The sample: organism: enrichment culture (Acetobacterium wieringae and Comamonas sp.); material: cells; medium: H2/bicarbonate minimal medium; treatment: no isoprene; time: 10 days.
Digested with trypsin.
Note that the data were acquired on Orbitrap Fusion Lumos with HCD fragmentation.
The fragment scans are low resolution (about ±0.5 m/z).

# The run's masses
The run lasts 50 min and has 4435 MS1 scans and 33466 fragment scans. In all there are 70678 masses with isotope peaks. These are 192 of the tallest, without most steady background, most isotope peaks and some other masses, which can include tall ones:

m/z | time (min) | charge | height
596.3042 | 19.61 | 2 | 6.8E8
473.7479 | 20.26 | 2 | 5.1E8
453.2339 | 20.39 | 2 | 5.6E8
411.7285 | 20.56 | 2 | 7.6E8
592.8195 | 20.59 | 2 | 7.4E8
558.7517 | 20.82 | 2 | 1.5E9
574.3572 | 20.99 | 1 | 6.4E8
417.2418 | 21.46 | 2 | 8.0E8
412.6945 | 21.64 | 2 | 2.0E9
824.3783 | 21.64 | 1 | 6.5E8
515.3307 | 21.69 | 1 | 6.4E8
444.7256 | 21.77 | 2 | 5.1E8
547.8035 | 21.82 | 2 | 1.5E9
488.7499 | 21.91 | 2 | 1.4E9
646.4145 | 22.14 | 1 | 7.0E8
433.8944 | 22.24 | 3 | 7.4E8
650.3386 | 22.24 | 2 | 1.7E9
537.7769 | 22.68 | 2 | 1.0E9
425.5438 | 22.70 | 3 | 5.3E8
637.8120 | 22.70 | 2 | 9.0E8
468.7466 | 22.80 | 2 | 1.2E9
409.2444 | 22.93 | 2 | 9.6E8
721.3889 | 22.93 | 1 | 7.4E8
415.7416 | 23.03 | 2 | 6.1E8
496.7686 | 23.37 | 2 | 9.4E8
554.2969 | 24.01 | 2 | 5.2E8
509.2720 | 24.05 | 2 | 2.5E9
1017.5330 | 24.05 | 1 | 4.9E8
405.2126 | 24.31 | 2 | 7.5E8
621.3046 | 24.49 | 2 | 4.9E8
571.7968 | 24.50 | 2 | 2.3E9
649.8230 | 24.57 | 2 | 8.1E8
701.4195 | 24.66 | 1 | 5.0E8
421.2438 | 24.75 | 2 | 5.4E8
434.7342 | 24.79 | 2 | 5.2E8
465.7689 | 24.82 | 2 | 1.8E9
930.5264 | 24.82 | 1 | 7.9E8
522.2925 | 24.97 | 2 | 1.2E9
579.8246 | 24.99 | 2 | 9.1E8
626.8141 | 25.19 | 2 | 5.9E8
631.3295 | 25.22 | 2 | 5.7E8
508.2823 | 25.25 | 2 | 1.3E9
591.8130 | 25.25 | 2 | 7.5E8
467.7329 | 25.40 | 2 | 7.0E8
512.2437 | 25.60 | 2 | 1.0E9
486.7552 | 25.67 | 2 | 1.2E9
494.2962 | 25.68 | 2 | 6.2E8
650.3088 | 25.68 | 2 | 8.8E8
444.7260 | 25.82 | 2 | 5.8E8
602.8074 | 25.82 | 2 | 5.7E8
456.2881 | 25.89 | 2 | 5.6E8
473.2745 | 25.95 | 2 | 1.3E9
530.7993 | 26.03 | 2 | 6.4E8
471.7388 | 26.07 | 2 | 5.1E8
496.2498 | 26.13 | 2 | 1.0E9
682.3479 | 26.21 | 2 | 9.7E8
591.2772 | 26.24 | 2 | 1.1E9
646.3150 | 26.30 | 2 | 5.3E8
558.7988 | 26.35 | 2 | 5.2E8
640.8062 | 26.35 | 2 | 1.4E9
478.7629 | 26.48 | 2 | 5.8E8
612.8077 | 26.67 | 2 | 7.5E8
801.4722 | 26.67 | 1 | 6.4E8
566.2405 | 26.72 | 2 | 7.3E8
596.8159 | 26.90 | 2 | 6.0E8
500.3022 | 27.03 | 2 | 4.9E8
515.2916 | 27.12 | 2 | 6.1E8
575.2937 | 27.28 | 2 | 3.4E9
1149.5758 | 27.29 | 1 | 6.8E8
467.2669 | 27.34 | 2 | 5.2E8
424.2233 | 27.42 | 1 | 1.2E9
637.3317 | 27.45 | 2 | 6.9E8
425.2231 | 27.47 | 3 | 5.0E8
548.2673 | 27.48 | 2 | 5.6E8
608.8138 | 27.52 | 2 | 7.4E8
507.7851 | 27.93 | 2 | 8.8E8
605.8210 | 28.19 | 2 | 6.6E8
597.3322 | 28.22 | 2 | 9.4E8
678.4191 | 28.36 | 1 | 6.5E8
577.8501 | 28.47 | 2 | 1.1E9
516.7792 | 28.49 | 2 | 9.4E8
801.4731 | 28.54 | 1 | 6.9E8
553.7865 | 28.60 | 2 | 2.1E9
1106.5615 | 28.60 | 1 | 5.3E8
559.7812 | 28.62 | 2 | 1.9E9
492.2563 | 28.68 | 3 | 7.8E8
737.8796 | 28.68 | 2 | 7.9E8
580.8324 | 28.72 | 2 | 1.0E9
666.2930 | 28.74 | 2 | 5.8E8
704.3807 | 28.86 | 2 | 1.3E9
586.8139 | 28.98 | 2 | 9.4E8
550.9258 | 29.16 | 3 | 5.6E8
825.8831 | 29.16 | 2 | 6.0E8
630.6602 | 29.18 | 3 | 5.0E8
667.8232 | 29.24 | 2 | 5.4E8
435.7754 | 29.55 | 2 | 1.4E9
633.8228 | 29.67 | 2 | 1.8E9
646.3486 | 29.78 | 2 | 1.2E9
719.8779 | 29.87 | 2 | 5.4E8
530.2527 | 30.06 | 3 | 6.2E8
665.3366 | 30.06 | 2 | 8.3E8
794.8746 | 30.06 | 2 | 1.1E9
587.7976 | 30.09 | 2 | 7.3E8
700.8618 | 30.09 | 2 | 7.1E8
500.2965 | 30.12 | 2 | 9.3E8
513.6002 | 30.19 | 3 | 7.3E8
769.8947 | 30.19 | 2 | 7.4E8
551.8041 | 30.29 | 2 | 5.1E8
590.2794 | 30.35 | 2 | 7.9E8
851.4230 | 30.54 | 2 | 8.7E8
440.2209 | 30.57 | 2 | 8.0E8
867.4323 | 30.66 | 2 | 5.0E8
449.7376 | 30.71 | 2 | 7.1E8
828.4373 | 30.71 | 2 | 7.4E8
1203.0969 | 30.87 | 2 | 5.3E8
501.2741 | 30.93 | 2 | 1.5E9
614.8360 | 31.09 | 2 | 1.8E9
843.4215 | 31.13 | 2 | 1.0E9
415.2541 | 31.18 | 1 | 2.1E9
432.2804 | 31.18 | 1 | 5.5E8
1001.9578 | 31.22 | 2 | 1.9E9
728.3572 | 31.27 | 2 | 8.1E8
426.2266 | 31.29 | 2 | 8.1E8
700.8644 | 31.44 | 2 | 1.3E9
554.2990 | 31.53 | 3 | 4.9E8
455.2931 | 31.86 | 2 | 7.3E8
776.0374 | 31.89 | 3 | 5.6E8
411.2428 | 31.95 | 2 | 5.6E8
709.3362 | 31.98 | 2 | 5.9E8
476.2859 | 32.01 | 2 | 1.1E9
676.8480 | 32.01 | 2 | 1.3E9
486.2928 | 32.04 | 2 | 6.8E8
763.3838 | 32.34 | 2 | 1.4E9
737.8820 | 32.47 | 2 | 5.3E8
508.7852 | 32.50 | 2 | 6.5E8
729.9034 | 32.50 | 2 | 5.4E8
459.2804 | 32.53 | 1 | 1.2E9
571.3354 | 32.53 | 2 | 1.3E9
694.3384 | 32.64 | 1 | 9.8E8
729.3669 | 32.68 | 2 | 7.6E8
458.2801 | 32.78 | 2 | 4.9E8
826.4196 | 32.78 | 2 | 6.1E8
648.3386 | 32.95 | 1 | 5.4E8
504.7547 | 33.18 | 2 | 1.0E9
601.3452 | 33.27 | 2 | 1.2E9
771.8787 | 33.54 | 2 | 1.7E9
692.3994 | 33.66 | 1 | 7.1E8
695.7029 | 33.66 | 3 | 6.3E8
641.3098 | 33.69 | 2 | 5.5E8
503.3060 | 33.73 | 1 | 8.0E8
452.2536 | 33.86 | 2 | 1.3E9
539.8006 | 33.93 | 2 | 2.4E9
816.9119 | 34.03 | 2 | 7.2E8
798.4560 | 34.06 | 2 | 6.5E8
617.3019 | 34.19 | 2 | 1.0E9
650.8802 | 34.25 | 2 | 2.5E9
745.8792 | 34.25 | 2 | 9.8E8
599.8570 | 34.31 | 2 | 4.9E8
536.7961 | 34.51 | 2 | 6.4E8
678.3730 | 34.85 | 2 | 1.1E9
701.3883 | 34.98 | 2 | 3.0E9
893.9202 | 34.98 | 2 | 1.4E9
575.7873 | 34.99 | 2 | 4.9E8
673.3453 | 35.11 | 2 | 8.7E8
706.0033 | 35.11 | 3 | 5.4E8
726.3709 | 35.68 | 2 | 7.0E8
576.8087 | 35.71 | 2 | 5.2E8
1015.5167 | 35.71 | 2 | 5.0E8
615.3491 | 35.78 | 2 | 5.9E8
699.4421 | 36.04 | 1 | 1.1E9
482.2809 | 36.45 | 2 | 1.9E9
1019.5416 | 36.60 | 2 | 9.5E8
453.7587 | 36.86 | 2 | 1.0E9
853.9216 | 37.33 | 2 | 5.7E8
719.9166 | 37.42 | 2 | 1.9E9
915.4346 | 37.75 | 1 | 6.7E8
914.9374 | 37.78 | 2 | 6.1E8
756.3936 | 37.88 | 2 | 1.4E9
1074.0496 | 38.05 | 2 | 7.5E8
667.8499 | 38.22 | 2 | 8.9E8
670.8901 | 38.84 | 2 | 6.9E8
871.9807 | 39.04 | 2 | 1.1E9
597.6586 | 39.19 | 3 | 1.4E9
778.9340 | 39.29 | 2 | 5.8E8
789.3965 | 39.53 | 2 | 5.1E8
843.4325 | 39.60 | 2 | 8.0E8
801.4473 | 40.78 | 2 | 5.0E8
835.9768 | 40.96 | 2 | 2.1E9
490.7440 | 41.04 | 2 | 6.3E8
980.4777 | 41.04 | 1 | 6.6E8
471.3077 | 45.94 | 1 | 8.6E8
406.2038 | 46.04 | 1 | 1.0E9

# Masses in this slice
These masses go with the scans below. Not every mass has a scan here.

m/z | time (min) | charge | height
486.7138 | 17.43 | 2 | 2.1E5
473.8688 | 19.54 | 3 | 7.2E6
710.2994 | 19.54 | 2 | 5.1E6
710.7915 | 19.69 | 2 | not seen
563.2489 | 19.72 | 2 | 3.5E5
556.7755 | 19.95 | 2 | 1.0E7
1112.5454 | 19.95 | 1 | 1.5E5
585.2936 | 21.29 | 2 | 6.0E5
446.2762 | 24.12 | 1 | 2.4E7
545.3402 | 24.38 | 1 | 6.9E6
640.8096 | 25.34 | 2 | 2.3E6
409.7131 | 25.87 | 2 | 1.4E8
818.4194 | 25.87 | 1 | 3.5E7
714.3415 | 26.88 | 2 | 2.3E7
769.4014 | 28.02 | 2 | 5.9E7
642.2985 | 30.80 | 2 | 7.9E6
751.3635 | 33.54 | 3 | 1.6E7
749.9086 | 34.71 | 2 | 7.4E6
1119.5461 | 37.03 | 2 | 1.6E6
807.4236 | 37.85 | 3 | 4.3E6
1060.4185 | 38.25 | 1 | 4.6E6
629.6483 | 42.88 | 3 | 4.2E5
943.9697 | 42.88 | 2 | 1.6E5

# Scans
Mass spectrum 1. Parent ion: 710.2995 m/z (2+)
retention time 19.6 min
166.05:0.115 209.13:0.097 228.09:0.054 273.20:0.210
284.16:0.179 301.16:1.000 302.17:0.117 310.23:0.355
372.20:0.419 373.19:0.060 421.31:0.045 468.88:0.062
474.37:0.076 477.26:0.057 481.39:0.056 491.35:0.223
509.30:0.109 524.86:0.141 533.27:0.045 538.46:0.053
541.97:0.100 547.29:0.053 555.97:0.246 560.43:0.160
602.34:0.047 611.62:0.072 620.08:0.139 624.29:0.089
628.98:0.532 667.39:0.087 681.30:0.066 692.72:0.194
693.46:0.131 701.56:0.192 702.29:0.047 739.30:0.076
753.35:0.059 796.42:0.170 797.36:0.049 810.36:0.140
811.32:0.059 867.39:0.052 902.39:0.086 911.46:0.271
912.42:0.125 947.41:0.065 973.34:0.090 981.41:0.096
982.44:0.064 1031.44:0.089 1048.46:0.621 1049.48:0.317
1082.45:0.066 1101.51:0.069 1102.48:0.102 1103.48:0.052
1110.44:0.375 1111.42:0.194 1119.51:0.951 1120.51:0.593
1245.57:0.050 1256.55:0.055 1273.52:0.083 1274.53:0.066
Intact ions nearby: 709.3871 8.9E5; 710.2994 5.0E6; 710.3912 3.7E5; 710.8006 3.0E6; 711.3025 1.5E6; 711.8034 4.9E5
Peak annotations: {"310.23": "y(2)", "667.39": "y(5)", "796.42": "y(6)", "911.46": "y(7)", "1048.46": "y(8)", "524.86": "y(8)++", "1119.51": "y(9)", "560.43": "y(9)++", "628.98": "y(10)++", "301.16": "b(2)", "372.20": "b(3)", "509.30": "b(4)", "624.29": "b(5)", "753.35": "b(6)", "867.39": "b(7)", "981.41": "b(8)", "1110.44": "b(9)", "555.97": "b(9)++", "1273.52": "b(10)", "421.31": "y(3)-H2O", "1031.44": "y(8)-NH3", "1101.51": "y(9)-H2O", "1102.48": "y(9)-NH3", "284.16": "b(2)-NH3", "273.20": "a(2)", "481.39": "a(4)", "1082.45": "a(9)", "1245.57": "a(10)", "491.35": "b(4)-H2O or b(8)++", "701.56": "p-H2O++", "373.19": "b(3) 13C", "797.36": "y(6) 13C", "912.42": "y(7) 13C", "982.44": "b(8) 13C", "1049.48": "y(8) 13C", "1103.48": "y(9)-NH3 13C", "1111.42": "b(9) 13C", "1120.51": "y(9) 13C", "1274.53": "b(10) 13C"}
Shortlist:
1) YHAHDENNEYK	very strong

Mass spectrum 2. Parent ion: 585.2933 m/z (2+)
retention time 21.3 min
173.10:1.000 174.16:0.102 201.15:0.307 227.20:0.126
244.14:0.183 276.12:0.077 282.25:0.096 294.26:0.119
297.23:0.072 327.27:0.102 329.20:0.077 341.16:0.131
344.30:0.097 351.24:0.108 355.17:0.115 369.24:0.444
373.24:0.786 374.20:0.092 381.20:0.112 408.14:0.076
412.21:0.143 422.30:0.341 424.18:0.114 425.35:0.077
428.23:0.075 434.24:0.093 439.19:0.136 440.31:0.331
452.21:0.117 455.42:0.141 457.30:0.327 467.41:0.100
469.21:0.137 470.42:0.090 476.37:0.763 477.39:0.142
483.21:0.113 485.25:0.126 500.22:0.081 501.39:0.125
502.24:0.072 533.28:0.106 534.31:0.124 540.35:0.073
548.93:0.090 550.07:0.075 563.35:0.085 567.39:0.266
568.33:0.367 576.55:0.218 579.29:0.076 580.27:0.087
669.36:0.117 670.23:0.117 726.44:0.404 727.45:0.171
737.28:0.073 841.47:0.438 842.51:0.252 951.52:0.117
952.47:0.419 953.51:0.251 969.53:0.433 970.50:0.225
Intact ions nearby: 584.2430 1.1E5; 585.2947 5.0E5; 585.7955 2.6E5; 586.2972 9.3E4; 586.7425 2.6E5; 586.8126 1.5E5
Peak annotations: {"276.12": "y(2)", "373.24": "y(3)", "501.39": "y(4)", "726.44": "y(7)", "841.47": "y(8)", "969.53": "y(9)", "485.25": "y(9)++", "201.15": "b(2)", "329.20": "b(3)", "951.52": "y(9)-H2O", "952.47": "y(9)-NH3", "580.27": "b(6)-H2O", "173.10": "a(2)", "483.21": "b(5)-H2O or y(4)-H2O", "669.36": "y(6) or b(7)", "576.55": "p-H2O++", "374.20": "y(3) 13C", "727.45": "y(7) 13C", "842.51": "y(8) 13C", "953.51": "y(9)-NH3 13C", "970.50": "y(9) 13C"}
Shortlist:
1) TVQN(+0.98)GPAQPEK	weak
2) TVQNGPAQ(+0.98)PEK	very weak
Too few site-determining ions to place the modification firmly.

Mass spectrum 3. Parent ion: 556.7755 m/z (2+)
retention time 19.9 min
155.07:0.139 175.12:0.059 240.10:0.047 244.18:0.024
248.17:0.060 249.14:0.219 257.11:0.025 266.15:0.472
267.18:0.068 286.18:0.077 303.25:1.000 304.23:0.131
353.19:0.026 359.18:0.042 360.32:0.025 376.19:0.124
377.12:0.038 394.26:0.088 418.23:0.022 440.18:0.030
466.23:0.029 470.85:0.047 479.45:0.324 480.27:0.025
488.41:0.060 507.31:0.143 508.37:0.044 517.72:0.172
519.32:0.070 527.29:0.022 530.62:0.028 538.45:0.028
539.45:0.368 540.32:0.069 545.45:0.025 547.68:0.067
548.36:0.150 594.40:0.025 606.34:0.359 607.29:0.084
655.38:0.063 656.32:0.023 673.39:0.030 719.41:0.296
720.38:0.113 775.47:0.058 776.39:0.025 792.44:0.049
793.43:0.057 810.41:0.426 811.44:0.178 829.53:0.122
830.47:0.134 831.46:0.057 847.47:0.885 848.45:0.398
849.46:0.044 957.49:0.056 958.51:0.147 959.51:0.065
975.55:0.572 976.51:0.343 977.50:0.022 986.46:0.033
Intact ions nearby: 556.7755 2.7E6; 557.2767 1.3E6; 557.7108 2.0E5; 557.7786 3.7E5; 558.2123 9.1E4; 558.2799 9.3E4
Peak annotations: {"175.12": "y(1)", "303.25": "y(2)", "418.23": "y(3)", "519.32": "y(4)", "606.34": "y(5)", "719.41": "y(6)", "847.47": "y(7)", "975.55": "y(8)", "488.41": "y(8)++", "266.15": "b(2)", "394.26": "b(3)", "507.31": "b(4)", "594.40": "b(5)", "810.41": "b(7)", "286.18": "y(2)-NH3", "829.53": "y(7)-H2O", "830.47": "y(7)-NH3", "957.49": "y(8)-H2O", "958.51": "y(8)-NH3", "248.17": "b(2)-H2O", "249.14": "b(2)-NH3", "376.19": "b(3)-H2O", "792.44": "b(7)-H2O", "793.43": "b(7)-NH3", "508.37": "b(4) 13C", "607.29": "y(5) 13C", "720.38": "y(6) 13C", "811.44": "b(7) 13C", "831.46": "y(7)-NH3 13C", "848.45": "y(7) 13C", "959.51": "y(8)-NH3 13C", "976.51": "y(8) 13C"}
Shortlist:
1) HQQISTDQR	very strong

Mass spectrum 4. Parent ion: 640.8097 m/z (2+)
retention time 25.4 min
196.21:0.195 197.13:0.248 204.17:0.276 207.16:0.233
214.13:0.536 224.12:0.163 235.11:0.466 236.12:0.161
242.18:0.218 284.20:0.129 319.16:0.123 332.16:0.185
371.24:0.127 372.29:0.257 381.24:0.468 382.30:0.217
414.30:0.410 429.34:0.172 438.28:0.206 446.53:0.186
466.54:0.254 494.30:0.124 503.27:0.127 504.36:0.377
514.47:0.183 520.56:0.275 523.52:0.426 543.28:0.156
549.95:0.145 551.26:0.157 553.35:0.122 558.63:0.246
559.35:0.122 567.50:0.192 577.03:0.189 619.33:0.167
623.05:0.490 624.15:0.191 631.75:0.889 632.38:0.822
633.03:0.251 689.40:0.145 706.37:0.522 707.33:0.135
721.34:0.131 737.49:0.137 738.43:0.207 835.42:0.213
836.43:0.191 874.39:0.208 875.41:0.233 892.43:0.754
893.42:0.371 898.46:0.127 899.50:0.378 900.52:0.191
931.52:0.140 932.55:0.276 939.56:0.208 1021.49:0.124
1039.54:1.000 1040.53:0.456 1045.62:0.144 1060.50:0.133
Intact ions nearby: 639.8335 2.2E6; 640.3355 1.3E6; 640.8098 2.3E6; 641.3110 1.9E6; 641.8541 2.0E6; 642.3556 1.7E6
Peak annotations: {"204.17": "y(2)", "319.16": "y(3)", "504.36": "y(5)", "619.33": "y(6)", "706.37": "y(7)", "835.42": "y(8)", "892.43": "y(9)", "1039.54": "y(10)", "577.03": "y(11)++", "242.18": "b(2)", "874.39": "y(9)-H2O", "875.41": "y(9)-NH3", "1021.49": "y(10)-H2O", "224.12": "b(2)-H2O", "371.24": "b(3)-H2O", "372.29": "b(3)-NH3", "1060.50": "b(10)-NH3", "214.13": "a(2)", "429.34": "y(4)-H2O or b(4)-NH3", "631.75": "p-H2O++", "707.33": "y(7) 13C", "893.42": "y(9) 13C", "1040.53": "y(10) 13C"}
Shortlist:
1) QLFGESDGKDGK	very strong

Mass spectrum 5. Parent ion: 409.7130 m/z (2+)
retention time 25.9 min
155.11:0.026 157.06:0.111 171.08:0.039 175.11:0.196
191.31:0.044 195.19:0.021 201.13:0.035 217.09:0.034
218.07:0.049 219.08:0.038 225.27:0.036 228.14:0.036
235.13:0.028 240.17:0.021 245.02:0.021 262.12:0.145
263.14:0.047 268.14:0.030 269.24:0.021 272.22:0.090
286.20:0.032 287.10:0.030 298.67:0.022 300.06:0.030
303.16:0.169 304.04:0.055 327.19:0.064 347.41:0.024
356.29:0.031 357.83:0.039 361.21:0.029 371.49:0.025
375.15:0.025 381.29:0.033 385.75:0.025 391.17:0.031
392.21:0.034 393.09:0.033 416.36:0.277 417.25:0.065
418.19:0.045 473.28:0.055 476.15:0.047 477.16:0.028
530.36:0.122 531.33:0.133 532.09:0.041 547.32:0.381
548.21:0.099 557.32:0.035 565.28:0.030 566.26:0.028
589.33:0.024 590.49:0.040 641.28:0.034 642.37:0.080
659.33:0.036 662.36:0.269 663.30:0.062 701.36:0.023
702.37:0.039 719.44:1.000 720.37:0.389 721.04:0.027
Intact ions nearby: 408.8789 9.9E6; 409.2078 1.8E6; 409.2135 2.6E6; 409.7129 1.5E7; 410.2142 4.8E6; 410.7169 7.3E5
Peak annotations: {"175.11": "y(1)", "303.16": "y(2)", "416.36": "y(3)", "547.32": "y(4)", "662.36": "y(5)", "719.44": "y(6)", "157.06": "b(2)", "272.22": "b(3)", "286.20": "y(2)-NH3", "530.36": "y(4)-NH3", "701.36": "y(6)-H2O", "702.37": "y(6)-NH3", "417.25": "y(3) 13C", "548.21": "y(4) 13C", "663.30": "y(5) 13C", "720.37": "y(6) 13C"}
Shortlist:
1) VGDMLQR	very strong

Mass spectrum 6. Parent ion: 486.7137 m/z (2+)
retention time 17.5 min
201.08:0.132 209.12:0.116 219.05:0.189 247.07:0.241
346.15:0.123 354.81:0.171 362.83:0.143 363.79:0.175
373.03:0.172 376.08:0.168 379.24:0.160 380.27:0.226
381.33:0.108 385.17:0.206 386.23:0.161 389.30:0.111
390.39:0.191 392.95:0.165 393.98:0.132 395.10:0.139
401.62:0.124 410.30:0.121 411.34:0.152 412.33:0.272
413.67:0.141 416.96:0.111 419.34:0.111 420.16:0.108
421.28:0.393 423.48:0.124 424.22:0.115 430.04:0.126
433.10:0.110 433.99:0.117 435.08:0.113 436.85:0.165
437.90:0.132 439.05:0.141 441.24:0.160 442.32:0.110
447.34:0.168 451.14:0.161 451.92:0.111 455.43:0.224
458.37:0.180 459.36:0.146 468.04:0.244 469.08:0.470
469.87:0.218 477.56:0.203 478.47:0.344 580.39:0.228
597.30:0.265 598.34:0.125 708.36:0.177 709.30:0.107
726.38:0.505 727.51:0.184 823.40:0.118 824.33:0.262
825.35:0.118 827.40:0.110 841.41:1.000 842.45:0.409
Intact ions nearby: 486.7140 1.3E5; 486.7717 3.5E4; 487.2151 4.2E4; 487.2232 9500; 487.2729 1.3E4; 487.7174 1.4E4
Peak annotations: {"412.33": "y(3)", "597.30": "y(5)", "726.38": "y(6)", "841.41": "y(7)", "421.28": "y(7)++", "247.07": "b(2)", "376.08": "b(3)", "708.36": "y(6)-H2O", "823.40": "y(7)-H2O", "824.33": "y(7)-NH3", "219.05": "a(2)", "598.34": "y(5) 13C", "727.51": "y(6) 13C", "825.35": "y(7)-NH3 13C", "842.45": "y(7) 13C"}
Shortlist:
1) MDEANHQK	very strong

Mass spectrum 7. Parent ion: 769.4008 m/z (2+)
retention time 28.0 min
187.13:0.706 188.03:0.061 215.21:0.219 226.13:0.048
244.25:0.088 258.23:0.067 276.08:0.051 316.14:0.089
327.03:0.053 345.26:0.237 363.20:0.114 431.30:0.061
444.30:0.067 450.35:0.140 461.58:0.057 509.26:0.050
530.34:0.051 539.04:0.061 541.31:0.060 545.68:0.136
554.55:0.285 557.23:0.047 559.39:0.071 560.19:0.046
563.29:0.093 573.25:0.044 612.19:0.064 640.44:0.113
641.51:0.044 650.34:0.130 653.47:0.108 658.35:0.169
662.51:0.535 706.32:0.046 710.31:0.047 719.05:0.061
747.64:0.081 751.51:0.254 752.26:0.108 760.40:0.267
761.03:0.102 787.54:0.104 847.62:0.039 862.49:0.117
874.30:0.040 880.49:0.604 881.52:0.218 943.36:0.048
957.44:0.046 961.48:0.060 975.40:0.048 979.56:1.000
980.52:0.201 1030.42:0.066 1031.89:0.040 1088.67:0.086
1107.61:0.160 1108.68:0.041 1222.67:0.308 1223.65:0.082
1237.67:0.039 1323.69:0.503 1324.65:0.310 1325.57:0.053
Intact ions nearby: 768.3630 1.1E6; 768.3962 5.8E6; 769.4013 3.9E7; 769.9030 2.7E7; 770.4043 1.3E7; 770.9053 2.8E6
Peak annotations: {"276.08": "y(2)", "363.20": "y(3)", "450.35": "y(4)", "563.29": "y(5)", "650.34": "y(6)", "751.51": "y(7)", "880.49": "y(8)", "979.56": "y(9)", "1107.61": "y(10)", "554.55": "y(10)++", "1222.67": "y(11)", "1323.69": "y(12)", "662.51": "y(12)++", "719.05": "y(13)++", "215.21": "b(2)", "316.14": "b(3)", "431.30": "b(4)", "559.39": "b(5)", "658.35": "b(6)", "787.54": "b(7)", "1088.67": "b(10)", "258.23": "y(2)-H2O", "345.26": "y(3)-H2O", "862.49": "y(8)-H2O", "961.48": "y(9)-H2O", "653.47": "y(12)-H2O++", "541.31": "b(5)-H2O", "640.44": "b(6)-H2O", "957.44": "b(9)-H2O", "187.13": "a(2)", "760.40": "p-H2O++", "881.52": "y(8) 13C", "980.52": "y(9) 13C", "1108.68": "y(10) 13C", "1223.65": "y(11) 13C", "1324.65": "y(12) 13C"}
Shortlist:
1) TITDKVETSLSSEK	very strong

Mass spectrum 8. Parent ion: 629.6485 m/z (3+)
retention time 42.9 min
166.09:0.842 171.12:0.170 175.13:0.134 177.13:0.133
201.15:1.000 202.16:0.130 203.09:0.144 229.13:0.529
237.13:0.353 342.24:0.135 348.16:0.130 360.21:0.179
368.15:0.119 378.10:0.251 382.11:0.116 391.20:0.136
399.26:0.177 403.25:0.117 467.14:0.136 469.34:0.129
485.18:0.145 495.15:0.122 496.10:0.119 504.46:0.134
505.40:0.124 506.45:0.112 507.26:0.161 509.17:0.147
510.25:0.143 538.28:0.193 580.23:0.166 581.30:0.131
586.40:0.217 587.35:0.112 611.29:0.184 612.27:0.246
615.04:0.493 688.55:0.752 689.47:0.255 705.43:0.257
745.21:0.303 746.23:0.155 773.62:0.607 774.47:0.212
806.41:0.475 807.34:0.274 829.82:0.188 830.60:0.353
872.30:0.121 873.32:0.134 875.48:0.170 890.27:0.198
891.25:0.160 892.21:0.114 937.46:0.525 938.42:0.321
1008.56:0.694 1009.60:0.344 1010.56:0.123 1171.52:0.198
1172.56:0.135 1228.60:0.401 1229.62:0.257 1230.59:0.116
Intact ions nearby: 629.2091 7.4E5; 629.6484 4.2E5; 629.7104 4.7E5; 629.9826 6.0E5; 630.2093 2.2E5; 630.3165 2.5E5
Peak annotations: {"175.13": "y(1)", "360.21": "y(3)", "705.43": "y(6)", "806.41": "y(7)", "937.46": "y(8)", "469.34": "y(8)++", "1008.56": "y(9)", "1171.52": "y(10)", "586.40": "y(10)++", "1228.60": "y(11)", "615.04": "y(11)++", "688.55": "y(12)++", "745.21": "y(13)++", "773.62": "y(14)++", "829.82": "y(15)++", "229.13": "b(2)", "342.24": "b(3)", "399.26": "b(4)", "201.15": "a(2)", "807.34": "y(7) 13C", "938.42": "y(8) 13C", "1009.60": "y(9) 13C", "1172.56": "y(10) 13C", "1229.62": "y(11) 13C"}
Shortlist:
1) DLLGLFGYAMTSEEGKR	very strong

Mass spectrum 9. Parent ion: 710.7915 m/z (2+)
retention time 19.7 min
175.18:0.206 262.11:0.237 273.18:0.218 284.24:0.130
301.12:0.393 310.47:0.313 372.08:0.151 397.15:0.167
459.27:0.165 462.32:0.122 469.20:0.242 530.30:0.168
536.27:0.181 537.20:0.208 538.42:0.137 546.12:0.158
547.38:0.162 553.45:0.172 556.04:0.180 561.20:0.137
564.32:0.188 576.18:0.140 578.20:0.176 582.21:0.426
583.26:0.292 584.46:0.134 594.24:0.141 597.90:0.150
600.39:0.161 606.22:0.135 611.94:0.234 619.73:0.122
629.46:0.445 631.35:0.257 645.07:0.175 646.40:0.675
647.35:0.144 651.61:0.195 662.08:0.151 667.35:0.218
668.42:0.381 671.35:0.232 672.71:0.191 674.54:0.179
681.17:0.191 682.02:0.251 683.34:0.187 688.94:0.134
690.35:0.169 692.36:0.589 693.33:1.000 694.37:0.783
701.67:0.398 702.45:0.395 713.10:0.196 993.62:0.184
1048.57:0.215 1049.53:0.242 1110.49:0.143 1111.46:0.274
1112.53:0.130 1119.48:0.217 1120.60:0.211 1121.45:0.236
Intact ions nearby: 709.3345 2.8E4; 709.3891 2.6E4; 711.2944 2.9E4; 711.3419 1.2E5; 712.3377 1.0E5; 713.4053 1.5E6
Against scan 1, this peptide measures about 0.98 Da heavier. The peaks in common include scan 1's b(2), y(2) and y(10)++.
Peak annotations: {"310.47": "y(2)", "553.45": "y(4)", "668.42": "y(5)", "1049.53": "y(8)", "629.46": "y(10)++", "301.12": "b(2)", "1111.46": "b(9)", "273.18": "a(2)", "701.67": "p-H2O++", "1112.53": "b(9) 13C"}
Shortlist:
1) YHAHDEN(+0.98)NEYK	moderate
2) YHAHDENN(+0.98)EYK	very weak
Too few site-determining ions to place the modification firmly.

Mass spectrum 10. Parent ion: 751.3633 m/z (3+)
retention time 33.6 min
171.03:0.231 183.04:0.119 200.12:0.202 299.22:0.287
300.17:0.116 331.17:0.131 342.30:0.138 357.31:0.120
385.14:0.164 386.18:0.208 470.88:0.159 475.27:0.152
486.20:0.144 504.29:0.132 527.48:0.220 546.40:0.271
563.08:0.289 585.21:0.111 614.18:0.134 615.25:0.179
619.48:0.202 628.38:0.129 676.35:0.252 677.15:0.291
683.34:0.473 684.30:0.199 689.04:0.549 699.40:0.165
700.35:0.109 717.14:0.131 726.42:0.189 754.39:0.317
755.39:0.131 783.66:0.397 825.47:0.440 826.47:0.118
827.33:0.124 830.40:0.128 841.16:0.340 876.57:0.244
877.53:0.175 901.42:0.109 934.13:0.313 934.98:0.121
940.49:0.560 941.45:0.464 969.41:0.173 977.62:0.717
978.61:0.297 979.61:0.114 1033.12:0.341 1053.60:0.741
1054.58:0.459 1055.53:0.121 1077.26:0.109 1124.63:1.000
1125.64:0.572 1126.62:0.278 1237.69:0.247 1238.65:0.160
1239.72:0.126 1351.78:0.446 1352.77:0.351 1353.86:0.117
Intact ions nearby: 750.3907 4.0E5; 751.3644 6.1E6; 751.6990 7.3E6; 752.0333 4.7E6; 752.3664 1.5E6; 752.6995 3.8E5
Peak annotations: -
Shortlist: not identified

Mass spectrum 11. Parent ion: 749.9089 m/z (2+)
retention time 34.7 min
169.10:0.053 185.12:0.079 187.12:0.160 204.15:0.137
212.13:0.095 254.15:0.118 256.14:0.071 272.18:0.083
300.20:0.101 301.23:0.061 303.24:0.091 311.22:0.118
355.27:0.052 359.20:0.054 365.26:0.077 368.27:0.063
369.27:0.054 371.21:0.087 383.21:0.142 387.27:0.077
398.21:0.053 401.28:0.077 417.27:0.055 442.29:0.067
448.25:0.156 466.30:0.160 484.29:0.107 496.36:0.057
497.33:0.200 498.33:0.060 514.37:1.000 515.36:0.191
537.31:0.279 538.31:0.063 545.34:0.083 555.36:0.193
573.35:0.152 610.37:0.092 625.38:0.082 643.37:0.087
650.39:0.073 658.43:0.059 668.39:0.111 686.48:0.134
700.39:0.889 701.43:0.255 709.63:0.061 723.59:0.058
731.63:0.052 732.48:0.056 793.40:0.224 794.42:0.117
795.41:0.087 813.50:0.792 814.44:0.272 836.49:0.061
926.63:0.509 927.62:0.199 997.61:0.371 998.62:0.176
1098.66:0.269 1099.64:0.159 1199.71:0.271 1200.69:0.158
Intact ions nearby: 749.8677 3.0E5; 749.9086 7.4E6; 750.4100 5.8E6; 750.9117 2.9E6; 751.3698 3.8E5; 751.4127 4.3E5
Peak annotations: {"204.15": "y(2)", "303.24": "y(3)", "417.27": "y(4)", "514.37": "y(5)", "643.37": "y(6)", "700.39": "y(7)", "813.50": "y(8)", "926.63": "y(9)", "997.61": "y(10)", "1098.66": "y(11)", "1199.71": "y(12)", "187.12": "b(2)", "300.20": "b(3)", "401.28": "b(4)", "573.35": "b(6)", "686.48": "b(7)", "496.36": "y(5)-H2O", "497.33": "y(5)-NH3", "625.38": "y(6)-H2O", "169.10": "b(2)-H2O", "383.21": "b(4)-H2O", "484.29": "b(5)-H2O", "555.36": "b(6)-H2O", "668.39": "b(7)-H2O", "272.18": "a(3)", "545.34": "a(6)", "658.43": "a(7)", "498.33": "y(5)-NH3 13C", "515.36": "y(5) 13C", "701.43": "y(7) 13C", "814.44": "y(8) 13C", "927.62": "y(9) 13C", "998.62": "y(10) 13C", "1099.64": "y(11) 13C", "1200.69": "y(12) 13C"}
Shortlist:
1) EGITTAILGEPNVGK	very strong

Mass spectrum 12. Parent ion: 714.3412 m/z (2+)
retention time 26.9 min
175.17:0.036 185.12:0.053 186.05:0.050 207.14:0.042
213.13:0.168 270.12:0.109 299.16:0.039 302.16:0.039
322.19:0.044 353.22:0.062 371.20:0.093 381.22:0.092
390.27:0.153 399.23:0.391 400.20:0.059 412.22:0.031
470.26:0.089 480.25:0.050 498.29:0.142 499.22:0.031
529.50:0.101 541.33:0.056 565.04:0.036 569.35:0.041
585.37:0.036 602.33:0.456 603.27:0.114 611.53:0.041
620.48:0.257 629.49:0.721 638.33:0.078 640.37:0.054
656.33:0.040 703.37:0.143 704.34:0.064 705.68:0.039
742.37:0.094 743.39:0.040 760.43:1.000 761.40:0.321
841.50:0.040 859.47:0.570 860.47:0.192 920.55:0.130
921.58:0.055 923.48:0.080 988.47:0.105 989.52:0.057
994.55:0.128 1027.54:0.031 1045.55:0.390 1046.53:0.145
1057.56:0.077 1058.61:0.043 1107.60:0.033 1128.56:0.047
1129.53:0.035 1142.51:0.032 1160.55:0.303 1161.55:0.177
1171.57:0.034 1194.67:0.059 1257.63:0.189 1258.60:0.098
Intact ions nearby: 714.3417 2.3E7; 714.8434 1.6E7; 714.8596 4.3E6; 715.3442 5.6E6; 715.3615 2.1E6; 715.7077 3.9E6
Peak annotations: {"175.17": "y(1)", "390.27": "y(3)", "602.33": "y(5)", "703.37": "y(6)", "760.43": "y(7)", "859.47": "y(8)", "988.47": "y(9)", "1045.55": "y(10)", "1160.55": "y(11)", "1257.63": "y(12)", "629.49": "y(12)++", "569.35": "b(6)", "923.48": "b(10)", "585.37": "y(5)-NH3", "742.37": "y(7)-H2O", "841.50": "y(8)-H2O", "1027.54": "y(10)-H2O", "1142.51": "y(11)-H2O", "620.48": "y(12)-H2O++", "412.22": "a(5)", "541.33": "a(6)", "640.37": "a(7)", "603.27": "y(5) 13C", "704.34": "y(6) 13C", "761.40": "y(7) 13C", "860.47": "y(8) 13C", "989.52": "y(9) 13C", "1046.53": "y(10) 13C", "1161.55": "y(11) 13C", "1258.60": "y(12) 13C"}
Shortlist:
1) GLPN(+0.98)GEVGTPDNTR	very strong

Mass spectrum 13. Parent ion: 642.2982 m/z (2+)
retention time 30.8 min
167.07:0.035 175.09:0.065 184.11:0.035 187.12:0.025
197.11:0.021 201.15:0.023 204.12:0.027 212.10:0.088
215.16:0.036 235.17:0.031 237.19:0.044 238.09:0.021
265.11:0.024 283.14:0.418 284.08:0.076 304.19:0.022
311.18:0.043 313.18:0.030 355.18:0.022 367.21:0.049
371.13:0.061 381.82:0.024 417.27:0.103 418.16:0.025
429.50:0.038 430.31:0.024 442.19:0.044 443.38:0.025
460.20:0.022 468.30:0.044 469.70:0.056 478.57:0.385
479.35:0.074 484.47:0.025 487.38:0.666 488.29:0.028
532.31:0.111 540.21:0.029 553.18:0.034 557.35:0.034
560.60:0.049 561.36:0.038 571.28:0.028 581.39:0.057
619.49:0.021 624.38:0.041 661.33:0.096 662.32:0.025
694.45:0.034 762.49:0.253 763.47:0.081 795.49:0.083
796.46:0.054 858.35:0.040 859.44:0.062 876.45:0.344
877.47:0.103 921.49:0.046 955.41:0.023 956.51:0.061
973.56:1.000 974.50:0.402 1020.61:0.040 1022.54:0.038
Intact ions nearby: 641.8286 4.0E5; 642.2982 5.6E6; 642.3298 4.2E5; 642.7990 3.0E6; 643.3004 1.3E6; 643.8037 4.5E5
Peak annotations: {"175.09": "y(1)", "304.19": "y(2)", "417.27": "y(3)", "532.31": "y(4)", "661.33": "y(5)", "762.49": "y(6)", "876.45": "y(7)", "973.56": "y(8)", "487.38": "y(8)++", "311.18": "b(2)", "858.35": "y(7)-H2O", "859.44": "y(7)-NH3", "955.41": "y(8)-H2O", "956.51": "y(8)-NH3", "283.14": "a(2)", "418.16": "y(3) 13C", "662.32": "y(5) 13C", "763.47": "y(6) 13C", "877.47": "y(7) 13C", "974.50": "y(8) 13C"}
Shortlist:
1) YFPNTEDLER	very strong

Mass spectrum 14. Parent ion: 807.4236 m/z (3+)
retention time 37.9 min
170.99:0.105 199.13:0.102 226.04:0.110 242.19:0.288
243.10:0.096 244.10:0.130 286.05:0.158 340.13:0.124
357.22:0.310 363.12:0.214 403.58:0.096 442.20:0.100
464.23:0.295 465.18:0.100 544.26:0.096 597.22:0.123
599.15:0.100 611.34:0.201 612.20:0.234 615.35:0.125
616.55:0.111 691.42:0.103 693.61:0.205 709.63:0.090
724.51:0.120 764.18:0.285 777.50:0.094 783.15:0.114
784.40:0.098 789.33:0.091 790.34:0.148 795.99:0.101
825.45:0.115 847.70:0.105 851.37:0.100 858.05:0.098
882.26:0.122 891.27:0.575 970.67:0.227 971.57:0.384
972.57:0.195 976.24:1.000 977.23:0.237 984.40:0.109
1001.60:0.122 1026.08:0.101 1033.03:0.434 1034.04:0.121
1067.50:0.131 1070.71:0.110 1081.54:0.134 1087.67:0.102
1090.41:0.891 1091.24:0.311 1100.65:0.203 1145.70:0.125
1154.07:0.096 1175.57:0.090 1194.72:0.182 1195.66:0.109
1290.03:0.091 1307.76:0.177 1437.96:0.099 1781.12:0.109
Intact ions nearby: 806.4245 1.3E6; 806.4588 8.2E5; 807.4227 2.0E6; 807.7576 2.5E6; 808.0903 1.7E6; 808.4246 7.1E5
Peak annotations: {"464.23": "y(4)", "611.34": "y(5)", "724.51": "y(6)", "1194.72": "y(10)", "1307.76": "y(11)", "783.15": "y(13)++", "847.70": "y(14)++", "891.27": "y(15)++", "976.24": "y(17)++", "1033.03": "y(18)++", "1090.41": "y(19)++", "1154.07": "y(20)++", "242.19": "b(2)", "357.22": "b(3)", "984.40": "b(9)", "244.10": "y(2)-H2O", "340.13": "b(3)-NH3", "363.12": "y(3) or y(6)++", "465.18": "y(4) 13C", "1195.66": "y(10) 13C"}
Shortlist:
1) LQDIGLSEQEIKDNLLFTTDK	very strong

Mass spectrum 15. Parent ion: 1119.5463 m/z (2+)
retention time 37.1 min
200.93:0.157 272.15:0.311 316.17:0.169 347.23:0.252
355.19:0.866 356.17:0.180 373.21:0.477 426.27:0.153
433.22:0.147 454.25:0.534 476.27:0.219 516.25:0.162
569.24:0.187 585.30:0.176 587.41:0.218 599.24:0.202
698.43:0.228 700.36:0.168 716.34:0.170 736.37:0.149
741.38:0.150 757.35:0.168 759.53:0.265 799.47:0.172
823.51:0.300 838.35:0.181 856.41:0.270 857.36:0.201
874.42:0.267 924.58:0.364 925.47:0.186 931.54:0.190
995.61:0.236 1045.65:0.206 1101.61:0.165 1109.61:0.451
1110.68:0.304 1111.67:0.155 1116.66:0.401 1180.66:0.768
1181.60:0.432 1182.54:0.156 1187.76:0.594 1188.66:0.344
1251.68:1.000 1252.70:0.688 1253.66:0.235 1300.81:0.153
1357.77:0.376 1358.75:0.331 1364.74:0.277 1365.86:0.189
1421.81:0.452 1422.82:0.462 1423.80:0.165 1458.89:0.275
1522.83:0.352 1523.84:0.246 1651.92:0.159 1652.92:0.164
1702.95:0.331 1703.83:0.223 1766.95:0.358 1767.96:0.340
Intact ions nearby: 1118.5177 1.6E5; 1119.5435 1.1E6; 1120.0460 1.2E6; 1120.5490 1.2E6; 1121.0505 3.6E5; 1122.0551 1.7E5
Peak annotations: {"347.23": "y(3)", "476.27": "y(4)", "736.37": "y(6)", "823.51": "y(7)", "924.58": "y(8)", "995.61": "y(9)", "1109.61": "y(10)", "1180.66": "y(11)", "1251.68": "y(12)", "1364.74": "y(13)", "1421.81": "y(14)", "1522.83": "y(15)", "1651.92": "y(16)", "1766.95": "y(17)", "272.15": "b(3)", "373.21": "b(4)", "587.41": "b(6)", "716.34": "b(7)", "874.42": "b(9)", "355.19": "b(4)-H2O", "454.25": "b(5)-H2O", "569.24": "b(6)-H2O", "698.43": "b(7)-H2O", "799.47": "b(8)-H2O", "856.41": "b(9)-H2O", "1101.61": "a(12)", "356.17": "b(4)-H2O 13C", "925.47": "y(8) 13C", "1181.60": "y(11) 13C", "1252.70": "y(12) 13C", "1365.86": "y(13) 13C", "1422.82": "y(14) 13C", "1523.84": "y(15) 13C", "1652.92": "y(16) 13C", "1767.96": "y(17) 13C"}
Shortlist:
1) DGVTVDETGIAANATSM(+15.99)LESLK	very strong

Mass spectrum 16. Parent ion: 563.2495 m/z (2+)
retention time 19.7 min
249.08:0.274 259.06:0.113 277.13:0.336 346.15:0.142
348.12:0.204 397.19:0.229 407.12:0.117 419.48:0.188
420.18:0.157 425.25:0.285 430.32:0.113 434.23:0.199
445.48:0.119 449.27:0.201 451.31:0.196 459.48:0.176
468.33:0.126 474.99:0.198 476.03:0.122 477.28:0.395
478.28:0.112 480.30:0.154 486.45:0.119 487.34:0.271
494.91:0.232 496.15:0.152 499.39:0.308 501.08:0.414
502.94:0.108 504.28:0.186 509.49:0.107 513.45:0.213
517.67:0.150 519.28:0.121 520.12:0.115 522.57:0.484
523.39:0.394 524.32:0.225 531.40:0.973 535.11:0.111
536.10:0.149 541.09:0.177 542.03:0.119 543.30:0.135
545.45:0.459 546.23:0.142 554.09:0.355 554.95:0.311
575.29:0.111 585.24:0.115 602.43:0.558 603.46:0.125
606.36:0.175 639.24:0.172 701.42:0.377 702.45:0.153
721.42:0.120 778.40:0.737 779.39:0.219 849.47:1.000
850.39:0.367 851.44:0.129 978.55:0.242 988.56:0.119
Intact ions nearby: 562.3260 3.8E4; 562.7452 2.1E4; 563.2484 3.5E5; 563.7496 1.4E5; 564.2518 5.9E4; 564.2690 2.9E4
Peak annotations: {"346.15": "y(3)", "477.28": "y(4)", "606.36": "y(5)", "721.42": "y(6)", "778.40": "y(7)", "849.47": "y(8)", "425.25": "y(8)++", "978.55": "y(9)", "277.13": "b(2)", "348.12": "b(3)", "259.06": "b(2)-H2O", "249.08": "a(2)", "554.09": "p-H2O++", "478.28": "y(4) 13C", "779.39": "y(7) 13C", "850.39": "y(8) 13C"}
Shortlist:
1) M(+15.99)EAGDEMAKK	very strong

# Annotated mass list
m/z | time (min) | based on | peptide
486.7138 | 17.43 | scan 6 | MDEANHQK
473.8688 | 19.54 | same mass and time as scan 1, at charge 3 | YHAHDENNEYK
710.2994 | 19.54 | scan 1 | YHAHDENNEYK
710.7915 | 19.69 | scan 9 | YHAHDEN(+0.98)NEYK (site uncertain)
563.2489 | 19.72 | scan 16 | M(+15.99)EAGDEMAKK
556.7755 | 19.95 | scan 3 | HQQISTDQR
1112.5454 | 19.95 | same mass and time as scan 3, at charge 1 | HQQISTDQR
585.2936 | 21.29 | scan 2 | TVQN(+0.98)GPAQPEK (only a guess)
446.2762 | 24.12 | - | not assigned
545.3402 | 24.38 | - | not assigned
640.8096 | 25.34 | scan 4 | QLFGESDGKDGK
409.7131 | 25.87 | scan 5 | VGDMLQR
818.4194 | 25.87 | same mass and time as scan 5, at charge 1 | VGDMLQR
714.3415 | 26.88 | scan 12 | GLPN(+0.98)GEVGTPDNTR
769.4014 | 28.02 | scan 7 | TITDKVETSLSSEK
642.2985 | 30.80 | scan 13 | YFPNTEDLER
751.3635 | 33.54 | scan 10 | not assigned
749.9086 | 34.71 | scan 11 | EGITTAILGEPNVGK
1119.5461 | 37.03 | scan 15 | DGVTVDETGIAANATSM(+15.99)LESLK
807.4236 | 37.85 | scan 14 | LQDIGLSEQEIKDNLLFTTDK
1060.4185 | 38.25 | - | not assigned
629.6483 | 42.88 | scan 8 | DLLGLFGYAMTSEEGKR
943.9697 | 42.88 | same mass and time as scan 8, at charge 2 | DLLGLFGYAMTSEEGKR